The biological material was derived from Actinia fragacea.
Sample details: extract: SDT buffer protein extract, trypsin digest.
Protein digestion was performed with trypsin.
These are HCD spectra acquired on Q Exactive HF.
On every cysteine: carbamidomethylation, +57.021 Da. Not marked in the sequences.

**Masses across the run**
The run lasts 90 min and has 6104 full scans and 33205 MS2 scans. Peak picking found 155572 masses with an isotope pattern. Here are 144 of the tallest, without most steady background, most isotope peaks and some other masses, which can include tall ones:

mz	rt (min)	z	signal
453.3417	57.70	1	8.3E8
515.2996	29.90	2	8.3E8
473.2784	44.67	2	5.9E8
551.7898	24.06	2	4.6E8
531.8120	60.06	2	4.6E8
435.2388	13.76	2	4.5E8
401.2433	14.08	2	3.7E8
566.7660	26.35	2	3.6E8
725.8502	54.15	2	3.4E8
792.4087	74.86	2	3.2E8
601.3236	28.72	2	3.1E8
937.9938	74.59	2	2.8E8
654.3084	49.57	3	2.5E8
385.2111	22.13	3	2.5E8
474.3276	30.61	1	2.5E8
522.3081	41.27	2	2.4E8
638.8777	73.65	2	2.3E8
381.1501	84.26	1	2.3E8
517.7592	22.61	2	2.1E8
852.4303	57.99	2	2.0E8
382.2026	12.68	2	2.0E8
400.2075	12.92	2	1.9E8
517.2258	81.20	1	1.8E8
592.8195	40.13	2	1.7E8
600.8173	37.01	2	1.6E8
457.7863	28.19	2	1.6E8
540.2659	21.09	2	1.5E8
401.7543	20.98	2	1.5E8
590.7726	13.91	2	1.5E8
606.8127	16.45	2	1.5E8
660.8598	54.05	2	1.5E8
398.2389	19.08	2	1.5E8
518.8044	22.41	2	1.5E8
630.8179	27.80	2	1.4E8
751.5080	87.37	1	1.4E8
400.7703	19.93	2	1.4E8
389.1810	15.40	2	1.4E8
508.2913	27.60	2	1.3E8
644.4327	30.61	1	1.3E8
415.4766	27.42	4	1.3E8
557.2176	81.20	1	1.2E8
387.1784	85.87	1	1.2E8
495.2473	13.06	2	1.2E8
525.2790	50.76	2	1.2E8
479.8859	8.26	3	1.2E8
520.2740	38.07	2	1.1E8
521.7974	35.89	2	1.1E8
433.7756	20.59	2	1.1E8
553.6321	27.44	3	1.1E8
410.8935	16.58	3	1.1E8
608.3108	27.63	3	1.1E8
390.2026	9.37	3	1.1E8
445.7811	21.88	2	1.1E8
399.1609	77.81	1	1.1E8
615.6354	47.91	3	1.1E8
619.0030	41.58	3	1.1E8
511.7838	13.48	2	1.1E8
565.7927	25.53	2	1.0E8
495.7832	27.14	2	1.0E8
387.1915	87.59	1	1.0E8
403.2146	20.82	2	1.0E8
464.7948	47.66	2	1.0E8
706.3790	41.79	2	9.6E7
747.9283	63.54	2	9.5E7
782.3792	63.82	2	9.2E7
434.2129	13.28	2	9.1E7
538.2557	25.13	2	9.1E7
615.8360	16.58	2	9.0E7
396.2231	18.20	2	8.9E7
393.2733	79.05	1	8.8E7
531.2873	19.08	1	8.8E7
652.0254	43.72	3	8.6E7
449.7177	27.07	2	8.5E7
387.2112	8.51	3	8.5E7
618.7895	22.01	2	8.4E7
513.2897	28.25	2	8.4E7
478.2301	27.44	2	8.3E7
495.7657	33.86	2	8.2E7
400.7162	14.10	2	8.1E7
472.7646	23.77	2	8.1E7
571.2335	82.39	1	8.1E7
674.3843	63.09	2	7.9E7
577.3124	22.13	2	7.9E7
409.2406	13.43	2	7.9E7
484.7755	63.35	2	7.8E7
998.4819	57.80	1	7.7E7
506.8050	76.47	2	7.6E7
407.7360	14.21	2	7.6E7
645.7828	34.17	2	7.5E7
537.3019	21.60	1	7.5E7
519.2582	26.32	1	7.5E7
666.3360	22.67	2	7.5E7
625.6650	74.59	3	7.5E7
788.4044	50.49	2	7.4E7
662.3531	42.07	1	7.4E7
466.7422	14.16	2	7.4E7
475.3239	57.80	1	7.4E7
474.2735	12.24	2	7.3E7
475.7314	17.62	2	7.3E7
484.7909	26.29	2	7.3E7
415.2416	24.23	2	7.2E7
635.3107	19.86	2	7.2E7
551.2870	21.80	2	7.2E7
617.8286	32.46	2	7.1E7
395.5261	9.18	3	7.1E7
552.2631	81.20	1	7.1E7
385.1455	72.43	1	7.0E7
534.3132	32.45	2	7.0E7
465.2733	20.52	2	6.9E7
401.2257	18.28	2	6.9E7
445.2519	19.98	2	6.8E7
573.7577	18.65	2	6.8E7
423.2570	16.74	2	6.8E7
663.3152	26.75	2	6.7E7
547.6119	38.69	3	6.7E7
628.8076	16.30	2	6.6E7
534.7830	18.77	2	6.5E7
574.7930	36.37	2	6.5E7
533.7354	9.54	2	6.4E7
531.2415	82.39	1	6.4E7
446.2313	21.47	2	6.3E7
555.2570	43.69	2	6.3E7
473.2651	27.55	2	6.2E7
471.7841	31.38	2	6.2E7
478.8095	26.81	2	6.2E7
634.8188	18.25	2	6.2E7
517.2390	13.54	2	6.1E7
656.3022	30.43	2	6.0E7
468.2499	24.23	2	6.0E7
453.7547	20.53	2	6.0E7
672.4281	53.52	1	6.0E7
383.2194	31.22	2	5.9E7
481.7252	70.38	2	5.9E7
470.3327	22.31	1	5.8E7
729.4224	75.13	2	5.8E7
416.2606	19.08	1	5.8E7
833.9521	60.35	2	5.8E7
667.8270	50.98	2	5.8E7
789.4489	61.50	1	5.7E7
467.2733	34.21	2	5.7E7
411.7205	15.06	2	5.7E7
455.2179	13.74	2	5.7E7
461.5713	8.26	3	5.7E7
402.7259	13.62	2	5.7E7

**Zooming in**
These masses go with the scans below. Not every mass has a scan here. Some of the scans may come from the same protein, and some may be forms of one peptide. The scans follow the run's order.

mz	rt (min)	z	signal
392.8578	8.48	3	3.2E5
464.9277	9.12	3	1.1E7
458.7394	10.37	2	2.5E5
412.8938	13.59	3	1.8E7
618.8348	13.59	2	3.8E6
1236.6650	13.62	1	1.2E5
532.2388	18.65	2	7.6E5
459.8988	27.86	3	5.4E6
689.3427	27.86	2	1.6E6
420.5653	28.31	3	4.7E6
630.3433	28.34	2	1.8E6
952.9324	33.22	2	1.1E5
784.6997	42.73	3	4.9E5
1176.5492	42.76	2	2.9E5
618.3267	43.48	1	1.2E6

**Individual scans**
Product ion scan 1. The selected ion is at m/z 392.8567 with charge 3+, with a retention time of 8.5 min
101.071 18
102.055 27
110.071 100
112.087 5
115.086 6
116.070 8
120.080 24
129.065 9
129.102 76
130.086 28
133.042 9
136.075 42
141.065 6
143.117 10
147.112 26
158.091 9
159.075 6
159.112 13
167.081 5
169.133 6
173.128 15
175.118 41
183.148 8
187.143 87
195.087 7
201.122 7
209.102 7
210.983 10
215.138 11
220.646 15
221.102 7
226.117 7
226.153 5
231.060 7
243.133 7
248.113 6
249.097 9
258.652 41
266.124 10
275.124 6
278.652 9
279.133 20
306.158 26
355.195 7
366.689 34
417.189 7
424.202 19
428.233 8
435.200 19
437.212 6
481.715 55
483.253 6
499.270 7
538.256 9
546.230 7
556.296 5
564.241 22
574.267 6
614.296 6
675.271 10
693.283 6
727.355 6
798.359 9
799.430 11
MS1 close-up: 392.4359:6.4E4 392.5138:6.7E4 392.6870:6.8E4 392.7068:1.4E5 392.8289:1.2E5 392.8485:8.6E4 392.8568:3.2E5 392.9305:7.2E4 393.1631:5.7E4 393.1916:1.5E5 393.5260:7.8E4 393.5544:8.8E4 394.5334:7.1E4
Rank 1: TLDDTDAGGRR (0.99)
From: Rootletin-like isoform X2 (LOC116290534, A0A6P8HLA1, Actinia tenebrosa)
Peaks accounted for: imm(R-NH3) at 112.09, y1-NH3 at 158.09, y1 at 175.12, a2 at 187.14, b2 at 215.14, y5^2 at 258.65, y7^2 at 366.69, y8^2 at 424.20, y4-NH3 at 428.23, y9^2 at 481.72, y5-NH3 at 499.27, y10^2 at 538.26, y6-NH3 at 614.30

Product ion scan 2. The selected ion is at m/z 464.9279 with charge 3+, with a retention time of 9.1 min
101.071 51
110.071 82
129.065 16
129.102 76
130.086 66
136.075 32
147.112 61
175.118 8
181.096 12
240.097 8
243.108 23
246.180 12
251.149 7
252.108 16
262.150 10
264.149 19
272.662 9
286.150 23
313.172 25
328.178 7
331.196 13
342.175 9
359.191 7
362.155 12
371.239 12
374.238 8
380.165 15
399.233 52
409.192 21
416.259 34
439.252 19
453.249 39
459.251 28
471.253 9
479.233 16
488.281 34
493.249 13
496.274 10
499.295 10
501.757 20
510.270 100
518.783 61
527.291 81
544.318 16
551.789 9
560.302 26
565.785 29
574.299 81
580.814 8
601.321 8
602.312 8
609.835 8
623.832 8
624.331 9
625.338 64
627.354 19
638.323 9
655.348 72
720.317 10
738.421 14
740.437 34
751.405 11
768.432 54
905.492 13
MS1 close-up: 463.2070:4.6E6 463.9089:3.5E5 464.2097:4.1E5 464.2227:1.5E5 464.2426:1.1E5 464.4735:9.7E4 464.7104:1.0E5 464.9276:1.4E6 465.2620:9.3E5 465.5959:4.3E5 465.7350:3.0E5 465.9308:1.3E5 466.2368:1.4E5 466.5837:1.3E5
Rank 1: RELQQLHNQVK (0.99)
From: Rootletin-like isoform X2 (LOC116290534, A0A6P8HLA1, Actinia tenebrosa)
Peaks accounted for: imm(Q) at 101.07, imm(H) at 110.07, y1-H2O at 129.10, y1-NH3 at 130.09, y1 at 147.11, int. NQ at 243.11, y2 at 246.18, int. LH at 251.15, int. HN at 252.11, b4^2 at 264.15, b2 at 286.15, y5^2 at 313.17, b5^2 at 328.18, int. NQV at 342.18, a3 at 371.24, y3 at 374.24, int. HNQ at 380.17, b3 at 399.23, b7^2 at 453.25, prec-NH3^3 at 459.25, y4-NH3 at 471.25, int. HNQV at 479.23, y4 at 488.28, int. QLHN at 493.25, a4 at 499.30, b8-NH3^2 at 501.76, b8^2 at 510.27, b4 at 527.29, b9-NH3^2 at 565.79, b9^2 at 574.30, y10-H2O^2 at 609.84, b10^2 at 623.83, b10^2 iso1 at 624.33, y5 at 625.34, a5 at 627.35, b5-NH3 at 638.32, b5 at 655.35, y6 at 738.42, a6 at 740.44, b6-NH3 at 751.41, b6 at 768.43, b7 at 905.49

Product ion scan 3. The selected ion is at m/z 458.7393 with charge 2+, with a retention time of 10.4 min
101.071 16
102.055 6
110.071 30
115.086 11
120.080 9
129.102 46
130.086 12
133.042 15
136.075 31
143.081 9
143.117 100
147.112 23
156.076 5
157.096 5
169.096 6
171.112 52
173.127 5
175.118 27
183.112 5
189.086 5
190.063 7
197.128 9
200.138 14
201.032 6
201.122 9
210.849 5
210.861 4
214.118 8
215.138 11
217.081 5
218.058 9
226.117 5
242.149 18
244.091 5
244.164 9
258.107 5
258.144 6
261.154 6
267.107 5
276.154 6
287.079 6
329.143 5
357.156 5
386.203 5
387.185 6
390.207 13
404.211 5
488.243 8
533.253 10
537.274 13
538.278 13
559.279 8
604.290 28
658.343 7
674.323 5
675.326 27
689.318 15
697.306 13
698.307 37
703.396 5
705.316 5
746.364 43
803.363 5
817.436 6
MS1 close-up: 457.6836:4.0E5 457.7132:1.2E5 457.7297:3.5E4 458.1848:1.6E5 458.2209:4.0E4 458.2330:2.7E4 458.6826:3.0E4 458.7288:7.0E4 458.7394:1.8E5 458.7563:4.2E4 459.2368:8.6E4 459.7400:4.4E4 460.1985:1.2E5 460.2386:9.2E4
Rank 1: GLAAAEQEK (0.99)
From: Rootletin-like isoform X2 (LOC116290534, A0A6P8HLA1, Actinia tenebrosa)
Peaks accounted for: imm(Q) at 101.07, imm(E) at 102.06, y1-H2O at 129.10, y1-NH3 at 130.09, a2 at 143.12, y1 at 147.11, b2 at 171.11, int. AAA at 214.12, b3 at 242.15, y2-H2O at 258.14, y2 at 276.15, int. AEQ at 329.14, y3-H2O at 386.20, y3-NH3 at 387.19, y3 at 404.21, y4 at 533.25, y5 at 604.29, y6 at 675.33, y7 at 746.36

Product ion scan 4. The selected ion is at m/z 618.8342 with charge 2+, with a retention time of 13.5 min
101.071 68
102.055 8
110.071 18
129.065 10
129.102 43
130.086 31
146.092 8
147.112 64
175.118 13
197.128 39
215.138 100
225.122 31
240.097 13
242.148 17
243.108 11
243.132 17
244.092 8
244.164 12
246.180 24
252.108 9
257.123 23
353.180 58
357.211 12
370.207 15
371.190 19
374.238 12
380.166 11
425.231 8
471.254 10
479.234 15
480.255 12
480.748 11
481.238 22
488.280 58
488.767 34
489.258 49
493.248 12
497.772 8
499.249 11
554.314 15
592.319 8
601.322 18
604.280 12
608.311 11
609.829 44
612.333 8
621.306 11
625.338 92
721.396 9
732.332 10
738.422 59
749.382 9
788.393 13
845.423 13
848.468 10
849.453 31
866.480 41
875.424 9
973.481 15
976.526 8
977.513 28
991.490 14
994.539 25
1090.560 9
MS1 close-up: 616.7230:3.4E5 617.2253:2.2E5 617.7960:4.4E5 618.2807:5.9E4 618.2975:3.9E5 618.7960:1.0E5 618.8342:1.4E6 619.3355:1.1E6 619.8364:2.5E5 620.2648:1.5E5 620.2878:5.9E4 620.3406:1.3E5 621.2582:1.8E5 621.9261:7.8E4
Against scan 2, this peptide measures about 156.11 Da lighter. The peaks in common include scan 2's y1, y2, y3, y4, y5 and y6. Shifted by that mass: that scan's b3 to 243.13 (b2 here), b4 to 371.19 (b3 here), b5 to 499.25 (b4 here), b6 to 612.33 (b5 here).
Rank 1: ELQQLHNQVK (0.99)
From: Rootletin-like isoform X2 (LOC116290534, A0A6P8HLA1, Actinia tenebrosa)
Peaks accounted for: imm(Q) at 101.07, a1 at 102.06, imm(H) at 110.07, y1-H2O at 129.10, y1-NH3 at 130.09, y1 at 147.11, a2 at 215.14, b2-H2O at 225.12, int. LQ at 242.15, int. NQ at 243.11, b2 at 243.13, y2 at 246.18, int. HN at 252.11, int. QQ at 257.12, b3-H2O at 353.18, y3-NH3 at 357.21, int. LQQ at 370.21, b3 at 371.19, y3 at 374.24, int. HNQ at 380.17, y7-NH3^2 at 425.23, y4-NH3 at 471.25, int. HNQV at 479.23, b4-H2O at 481.24, y4 at 488.28, y8-NH3^2 at 489.26, int. QLHN at 493.25, y8^2 at 497.77, b4 at 499.25, y9^2 at 554.31, y5-NH3 at 608.31, prec-H2O^2 at 609.83, b5 at 612.33, y5 at 625.34, y6-NH3 at 721.40, y6 at 738.42, b7-H2O at 845.42, y7-NH3 at 849.45, y7 at 866.48, b8-H2O at 973.48, y8-NH3 at 977.51, b8 at 991.49, y8 at 994.54, b9 at 1090.56

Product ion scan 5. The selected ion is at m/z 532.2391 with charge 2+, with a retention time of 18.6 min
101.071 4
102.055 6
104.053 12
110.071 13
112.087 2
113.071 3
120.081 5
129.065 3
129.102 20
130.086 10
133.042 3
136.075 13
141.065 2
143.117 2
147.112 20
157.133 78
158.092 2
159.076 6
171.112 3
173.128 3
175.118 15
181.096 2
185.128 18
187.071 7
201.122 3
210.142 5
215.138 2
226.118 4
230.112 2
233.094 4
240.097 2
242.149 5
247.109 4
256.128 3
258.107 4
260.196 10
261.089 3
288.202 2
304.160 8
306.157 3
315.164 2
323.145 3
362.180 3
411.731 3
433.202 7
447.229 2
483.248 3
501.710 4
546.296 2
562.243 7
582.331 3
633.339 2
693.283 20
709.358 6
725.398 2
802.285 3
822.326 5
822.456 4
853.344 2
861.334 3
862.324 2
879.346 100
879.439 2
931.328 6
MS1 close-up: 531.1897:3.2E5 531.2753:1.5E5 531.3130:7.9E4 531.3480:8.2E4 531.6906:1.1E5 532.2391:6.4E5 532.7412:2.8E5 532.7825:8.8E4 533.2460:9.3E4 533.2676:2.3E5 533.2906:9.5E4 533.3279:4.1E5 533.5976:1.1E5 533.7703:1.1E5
Rank 1: AIGEMEEER (0.99)
From: Rootletin-like isoform X2 (LOC116290534, A0A6P8HLA1, Actinia tenebrosa)
Peaks accounted for: imm(E) at 102.06, imm(M) at 104.05, imm(R-NH3) at 112.09, int. IG-CO at 143.12, a2 at 157.13, y1-NH3 at 158.09, int. GE-CO at 159.08, int. IG at 171.11, y1 at 175.12, b2 at 185.13, int. GE at 187.07, int. EM-CO at 233.09, b3 at 242.15, int. EM at 261.09, y2 at 304.16, y3 at 433.20, y4 at 562.24, y5 at 693.28, y6 at 822.33, y7-H2O at 861.33, y7-NH3 at 862.32, y7 at 879.35

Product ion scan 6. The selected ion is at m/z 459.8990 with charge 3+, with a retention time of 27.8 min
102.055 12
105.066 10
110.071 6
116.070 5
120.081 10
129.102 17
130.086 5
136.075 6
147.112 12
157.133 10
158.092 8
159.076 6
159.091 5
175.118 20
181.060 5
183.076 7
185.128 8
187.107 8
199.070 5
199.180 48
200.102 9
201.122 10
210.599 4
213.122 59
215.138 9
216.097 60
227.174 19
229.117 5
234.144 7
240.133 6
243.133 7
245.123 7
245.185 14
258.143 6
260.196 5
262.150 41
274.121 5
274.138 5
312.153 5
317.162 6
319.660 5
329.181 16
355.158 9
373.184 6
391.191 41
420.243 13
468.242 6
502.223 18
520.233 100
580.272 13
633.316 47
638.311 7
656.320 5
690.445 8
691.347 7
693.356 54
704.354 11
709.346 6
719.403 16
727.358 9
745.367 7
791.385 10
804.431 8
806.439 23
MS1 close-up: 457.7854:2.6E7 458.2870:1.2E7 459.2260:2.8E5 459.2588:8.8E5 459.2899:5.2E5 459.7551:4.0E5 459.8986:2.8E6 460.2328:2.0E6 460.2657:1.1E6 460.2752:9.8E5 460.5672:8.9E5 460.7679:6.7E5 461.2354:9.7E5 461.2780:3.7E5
Rank 1: EKDLTSALEESR (0.99)
From: Rootletin-like isoform X2 (LOC116290534, A0A6P8HLA1, Actinia tenebrosa)
Peaks accounted for: a1 at 102.06, y1-NH3 at 158.09, y1 at 175.12, b2-H2O at 240.13, y2-NH3 at 245.12, b2 at 258.14, y2 at 262.15, y5^2 at 317.16, b3-H2O at 355.16, b7^2 at 373.18, y3 at 391.19, b4-H2O at 468.24, y4-H2O at 502.22, y4 at 520.23, y5 at 633.32, b6-H2O at 656.32, y6 at 704.35, b7-H2O at 727.36, b7 at 745.37, y7 at 791.39

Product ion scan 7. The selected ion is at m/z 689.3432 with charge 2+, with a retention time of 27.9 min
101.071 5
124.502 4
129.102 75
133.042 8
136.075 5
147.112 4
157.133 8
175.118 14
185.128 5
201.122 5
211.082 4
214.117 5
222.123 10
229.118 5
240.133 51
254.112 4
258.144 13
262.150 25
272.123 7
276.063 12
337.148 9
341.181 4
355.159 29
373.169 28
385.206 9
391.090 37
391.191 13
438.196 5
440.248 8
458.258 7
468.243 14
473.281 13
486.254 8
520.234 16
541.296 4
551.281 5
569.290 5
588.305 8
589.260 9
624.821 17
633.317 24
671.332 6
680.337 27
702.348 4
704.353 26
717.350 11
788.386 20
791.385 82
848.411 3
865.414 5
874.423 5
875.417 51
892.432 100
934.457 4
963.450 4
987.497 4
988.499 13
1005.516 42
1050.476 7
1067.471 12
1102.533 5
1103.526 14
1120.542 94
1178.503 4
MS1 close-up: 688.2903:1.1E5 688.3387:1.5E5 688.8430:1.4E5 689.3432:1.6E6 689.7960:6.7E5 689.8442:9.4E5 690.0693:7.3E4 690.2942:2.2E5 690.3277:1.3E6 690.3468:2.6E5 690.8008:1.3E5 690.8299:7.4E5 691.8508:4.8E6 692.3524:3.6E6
Same neutral mass as scan 6, at another charge and at about the same time. Recurring here: that scan's b2, y1, y2, y3, y4, y5, y6 and y7.
Rank 1: EKDLTSALEESR (0.99)
From: Rootletin-like isoform X2 (LOC116290534, A0A6P8HLA1, Actinia tenebrosa)
Peaks accounted for: int. AL-CO at 157.13, y1 at 175.12, int. AL at 185.13, int. DL-CO at 201.12, int. DL at 229.12, b2-H2O at 240.13, b2 at 258.14, y2 at 262.15, b3-H2O at 355.16, b3 at 373.17, y3 at 391.19, a4 at 458.26, b4-H2O at 468.24, b4 at 486.25, y4 at 520.23, b5-H2O at 569.29, y11^2 at 624.82, y5 at 633.32, prec-H2O^2 at 680.34, y6 at 704.35, y7 at 791.39, y8-H2O at 874.42, y8 at 892.43, b9 at 987.50, y9 at 1005.52, y10-H2O at 1102.53, y10 at 1120.54

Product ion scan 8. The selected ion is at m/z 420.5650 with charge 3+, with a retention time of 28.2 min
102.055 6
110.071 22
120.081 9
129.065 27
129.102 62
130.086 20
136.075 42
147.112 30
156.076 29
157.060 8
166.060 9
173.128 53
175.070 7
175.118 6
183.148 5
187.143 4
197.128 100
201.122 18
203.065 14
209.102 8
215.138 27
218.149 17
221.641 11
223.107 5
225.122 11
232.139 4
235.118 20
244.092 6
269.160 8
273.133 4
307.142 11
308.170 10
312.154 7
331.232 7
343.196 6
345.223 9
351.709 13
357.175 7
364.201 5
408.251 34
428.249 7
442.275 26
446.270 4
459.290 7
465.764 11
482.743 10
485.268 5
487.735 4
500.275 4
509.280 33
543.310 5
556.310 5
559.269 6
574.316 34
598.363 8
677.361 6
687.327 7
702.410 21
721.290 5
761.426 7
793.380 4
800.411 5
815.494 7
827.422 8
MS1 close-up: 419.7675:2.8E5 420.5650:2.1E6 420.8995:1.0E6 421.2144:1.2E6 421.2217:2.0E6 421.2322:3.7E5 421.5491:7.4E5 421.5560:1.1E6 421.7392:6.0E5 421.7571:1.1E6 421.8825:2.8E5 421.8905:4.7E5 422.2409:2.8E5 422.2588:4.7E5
Rank 1: EISDLKDQLAK (0.99)
From: Rootletin-like isoform X2 (LOC116290534, A0A6P8HLA1, Actinia tenebrosa)
Peaks accounted for: a1 at 102.06, y1-H2O at 129.10, y1-NH3 at 130.09, y1 at 147.11, y2-NH3 at 201.12, a2 at 215.14, y2 at 218.15, b2-H2O at 225.12, b3-H2O at 312.15, y3 at 331.23, y6-NH3^2 at 343.20, y6^2 at 351.71, int. DQL at 357.18, y7^2 at 408.25, y4 at 459.29, y8^2 at 465.76, int. LKDQ at 485.27, y9-H2O^2 at 500.28, y9^2 at 509.28, y5-H2O at 556.31, y5 at 574.32, y6 at 702.41, y7 at 815.49

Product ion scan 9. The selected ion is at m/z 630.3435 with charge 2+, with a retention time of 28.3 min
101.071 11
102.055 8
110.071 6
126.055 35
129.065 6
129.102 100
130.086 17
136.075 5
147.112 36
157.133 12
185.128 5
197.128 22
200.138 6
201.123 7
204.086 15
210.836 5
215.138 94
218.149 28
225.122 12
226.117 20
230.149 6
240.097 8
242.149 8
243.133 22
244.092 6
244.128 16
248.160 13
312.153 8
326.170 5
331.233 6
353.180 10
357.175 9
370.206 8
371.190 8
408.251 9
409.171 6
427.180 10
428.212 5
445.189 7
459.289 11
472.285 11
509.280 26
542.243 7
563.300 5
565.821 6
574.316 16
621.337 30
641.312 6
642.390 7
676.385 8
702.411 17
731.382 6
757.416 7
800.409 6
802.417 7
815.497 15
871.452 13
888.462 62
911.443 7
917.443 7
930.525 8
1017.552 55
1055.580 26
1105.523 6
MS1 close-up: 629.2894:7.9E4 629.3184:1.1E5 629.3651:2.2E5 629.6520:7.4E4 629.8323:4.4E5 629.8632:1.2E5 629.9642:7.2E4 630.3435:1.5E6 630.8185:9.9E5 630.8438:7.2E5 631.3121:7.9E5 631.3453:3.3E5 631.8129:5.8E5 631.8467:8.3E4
The same neutral mass as scan 8, at another charge and at about the same time. Shared peaks include that scan's y2, y3, y4, y5, y6, y7, y7^2 and y9^2.
Rank 1: EISDLKDQLAK (0.99)
From: Rootletin-like isoform X2 (LOC116290534, A0A6P8HLA1, Actinia tenebrosa)
Peaks accounted for: imm(Q) at 101.07, a1 at 102.06, y1-H2O at 129.10, y1-NH3 at 130.09, y1 at 147.11, int. LA-CO at 157.13, int. LA at 185.13, y2-H2O at 200.14, y2-NH3 at 201.12, a2 at 215.14, y2 at 218.15, b2-H2O at 225.12, int. QL at 242.15, b2 at 243.13, int. DQ at 244.09, int. KD at 244.13, b3-H2O at 312.15, y3 at 331.23, int. DQL at 357.18, y7^2 at 408.25, b4-H2O at 427.18, int. DQLA at 428.21, b4 at 445.19, y4 at 459.29, y9^2 at 509.28, y10^2 at 565.82, y5 at 574.32, prec-H2O^2 at 621.34, y6 at 702.41, y7 at 815.50, b8-H2O at 911.44, y8 at 930.53, y9 at 1017.55

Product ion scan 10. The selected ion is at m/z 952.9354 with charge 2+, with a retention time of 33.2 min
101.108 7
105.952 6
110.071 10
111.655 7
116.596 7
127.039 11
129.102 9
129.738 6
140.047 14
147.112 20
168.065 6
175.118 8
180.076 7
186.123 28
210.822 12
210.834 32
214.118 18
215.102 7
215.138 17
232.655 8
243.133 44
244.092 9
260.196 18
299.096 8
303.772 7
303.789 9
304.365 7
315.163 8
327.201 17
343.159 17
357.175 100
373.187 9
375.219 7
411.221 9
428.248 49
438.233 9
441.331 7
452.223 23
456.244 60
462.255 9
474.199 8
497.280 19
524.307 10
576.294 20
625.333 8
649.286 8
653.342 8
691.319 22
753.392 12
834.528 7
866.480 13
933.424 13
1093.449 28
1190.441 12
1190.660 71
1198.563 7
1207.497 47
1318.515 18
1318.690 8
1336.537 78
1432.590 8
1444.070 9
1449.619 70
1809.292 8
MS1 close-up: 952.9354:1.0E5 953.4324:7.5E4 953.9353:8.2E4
Rank 1: LENVIENCNQDNSDLK (0.99)
From: Rootletin-like isoform X2 (LOC116290534, A0A6P8HLA1, Actinia tenebrosa)
Peaks accounted for: imm(K) at 101.11, y1-H2O at 129.10, y1 at 147.11, int. NV-CO at 186.12, int. NV at 214.12, a2 at 215.14, b2 at 243.13, int. EN at 244.09, y2 at 260.20, int. NVI at 327.20, int. ENV at 343.16, b3 at 357.18, y3 at 375.22, a4 at 428.25, b4-H2O at 438.23, b4 at 456.24, y4 at 462.26, y5 at 576.29, y6 at 691.32, y8 at 933.42, y9 at 1093.45, y10 at 1207.50, y11-H2O at 1318.52, y11 at 1336.54, y12-NH3 at 1432.59, y12 at 1449.62

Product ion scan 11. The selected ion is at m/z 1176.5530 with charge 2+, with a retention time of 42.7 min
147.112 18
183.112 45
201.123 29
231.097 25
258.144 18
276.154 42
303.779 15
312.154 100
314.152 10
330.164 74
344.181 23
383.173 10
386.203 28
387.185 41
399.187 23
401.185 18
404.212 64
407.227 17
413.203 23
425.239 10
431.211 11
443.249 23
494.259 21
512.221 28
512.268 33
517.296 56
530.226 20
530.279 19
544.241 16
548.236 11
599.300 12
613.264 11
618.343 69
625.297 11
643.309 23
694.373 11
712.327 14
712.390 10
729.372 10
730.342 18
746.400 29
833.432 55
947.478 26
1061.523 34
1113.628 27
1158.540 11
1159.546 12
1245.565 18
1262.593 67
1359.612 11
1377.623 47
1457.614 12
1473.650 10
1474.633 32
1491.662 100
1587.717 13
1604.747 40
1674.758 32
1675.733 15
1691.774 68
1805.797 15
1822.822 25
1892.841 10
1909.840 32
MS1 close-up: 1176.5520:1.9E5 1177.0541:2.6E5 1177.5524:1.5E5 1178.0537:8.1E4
Rank 1: VTELSMSLNDSNNNSQTLQEK (0.99)
From: Rootletin-like isoform X2 (LOC116290534, A0A6P8HLA1, Actinia tenebrosa)
Peaks accounted for: y1 at 147.11, b2-H2O at 183.11, b2 at 201.12, int. TE at 231.10, y2-H2O at 258.14, y2 at 276.15, b3-H2O at 312.15, b3 at 330.16, int. TEL at 344.18, y3-H2O at 386.20, y3-NH3 at 387.19, y3 at 404.21, b4-H2O at 425.24, int. TELS at 431.21, b4 at 443.25, b5-H2O at 512.27, y4 at 517.30, b5 at 530.28, y5 at 618.34, b6-H2O at 643.31, y6-NH3 at 729.37, b7-H2O at 730.34, y6 at 746.40, y7 at 833.43, y8 at 947.48, y9 at 1061.52, y10-NH3 at 1158.54, y10-NH3 iso1 at 1159.55, y11-NH3 at 1245.57, y11 at 1262.59, y12-H2O at 1359.61, y12 at 1377.62, y13-H2O at 1473.65, y13-NH3 at 1474.63, y13 at 1491.66, y14-NH3 at 1587.72, y14 at 1604.75, y15-NH3 at 1674.76, y15 at 1691.77, y16-NH3 at 1805.80, y16 at 1822.82, y17 at 1909.84

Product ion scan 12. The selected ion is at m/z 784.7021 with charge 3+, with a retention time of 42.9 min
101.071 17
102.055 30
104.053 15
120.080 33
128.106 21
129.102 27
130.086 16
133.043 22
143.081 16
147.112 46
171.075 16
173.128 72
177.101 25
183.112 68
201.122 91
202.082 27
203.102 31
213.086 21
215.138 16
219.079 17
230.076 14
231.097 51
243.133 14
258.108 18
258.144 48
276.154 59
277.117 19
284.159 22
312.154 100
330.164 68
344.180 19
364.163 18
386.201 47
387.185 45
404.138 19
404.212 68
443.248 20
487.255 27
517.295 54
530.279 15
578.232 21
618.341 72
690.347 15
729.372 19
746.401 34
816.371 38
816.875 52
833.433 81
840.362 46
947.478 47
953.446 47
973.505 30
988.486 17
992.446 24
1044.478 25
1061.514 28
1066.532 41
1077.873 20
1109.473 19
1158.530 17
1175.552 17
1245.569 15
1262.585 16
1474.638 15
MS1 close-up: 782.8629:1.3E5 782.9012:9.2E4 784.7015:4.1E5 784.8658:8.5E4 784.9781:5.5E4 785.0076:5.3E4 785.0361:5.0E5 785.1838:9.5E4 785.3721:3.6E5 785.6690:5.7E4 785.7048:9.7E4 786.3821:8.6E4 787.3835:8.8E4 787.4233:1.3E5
Same neutral mass as scan 11, in a different charge state and at about the same time. Shared peaks include that scan's y3, y4, y5, y6, y7, y8, y9 and y11.
Rank 1: VTELSMSLNDSNNNSQTLQEK (0.99)
From: Rootletin-like isoform X2 (LOC116290534, A0A6P8HLA1, Actinia tenebrosa)
Peaks accounted for: imm(Q) at 101.07, imm(E) at 102.06, imm(M) at 104.05, y1-H2O at 129.10, y1-NH3 at 130.09, y1 at 147.11, a2 at 173.13, b2-H2O at 183.11, b2 at 201.12, int. SN at 202.08, int. TE-CO at 203.10, int. TE-H2O at 213.09, int. TL at 215.14, int. SM at 219.08, int. ND at 230.08, int. TE at 231.10, int. EL at 243.13, int. QE at 258.11, y2-H2O at 258.14, y2 at 276.15, b3-H2O at 312.15, b3 at 330.16, int. TEL at 344.18, y3-H2O at 386.20, y3-NH3 at 387.19, y3 at 404.21, b4 at 443.25, y4 at 517.30, b5 at 530.28, y5 at 618.34, y6-NH3 at 729.37, y6 at 746.40, y7 at 833.43, y8 at 947.48, y9 at 1061.51, y10-NH3 at 1158.53, y10 at 1175.55, y11-NH3 at 1245.57, y11 at 1262.59, y13-NH3 at 1474.64

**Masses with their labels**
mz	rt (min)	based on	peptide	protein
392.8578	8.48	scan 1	TLDDTDAGGRR	Rootletin-like isoform X2 (A0A6P8HLA1)
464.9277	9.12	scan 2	RELQQLHNQVK	Rootletin-like isoform X2 (A0A6P8HLA1)
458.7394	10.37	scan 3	GLAAAEQEK	Rootletin-like isoform X2 (A0A6P8HLA1)
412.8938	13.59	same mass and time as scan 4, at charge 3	ELQQLHNQVK	Rootletin-like isoform X2 (A0A6P8HLA1)
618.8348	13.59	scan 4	ELQQLHNQVK	Rootletin-like isoform X2 (A0A6P8HLA1)
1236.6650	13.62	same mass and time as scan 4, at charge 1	ELQQLHNQVK	Rootletin-like isoform X2 (A0A6P8HLA1)
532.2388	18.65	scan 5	AIGEMEEER	Rootletin-like isoform X2 (A0A6P8HLA1)
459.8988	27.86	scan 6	EKDLTSALEESR	Rootletin-like isoform X2 (A0A6P8HLA1)
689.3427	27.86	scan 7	EKDLTSALEESR	Rootletin-like isoform X2 (A0A6P8HLA1)
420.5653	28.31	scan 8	EISDLKDQLAK	Rootletin-like isoform X2 (A0A6P8HLA1)
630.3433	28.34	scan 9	EISDLKDQLAK	Rootletin-like isoform X2 (A0A6P8HLA1)
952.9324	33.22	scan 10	LENVIENCNQDNSDLK	Rootletin-like isoform X2 (A0A6P8HLA1)
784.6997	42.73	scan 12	VTELSMSLNDSNNNSQTLQEK	Rootletin-like isoform X2 (A0A6P8HLA1)
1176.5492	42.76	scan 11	VTELSMSLNDSNNNSQTLQEK	Rootletin-like isoform X2 (A0A6P8HLA1)
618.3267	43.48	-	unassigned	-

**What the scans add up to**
- Scans 1, 2, 3, 4, 5, 6, 7, 8, 9, 10, 11 and 12: 9 peptides of Rootletin-like isoform X2 (LOC116290534, A0A6P8HLA1, Actinia tenebrosa). These scans cover residues 1309-1319, 1331-1341, 1392-1403, 1416-1431, 1512-1522, 1580-1588, 1770-1790 and 1895-1903 of its 2150 residues.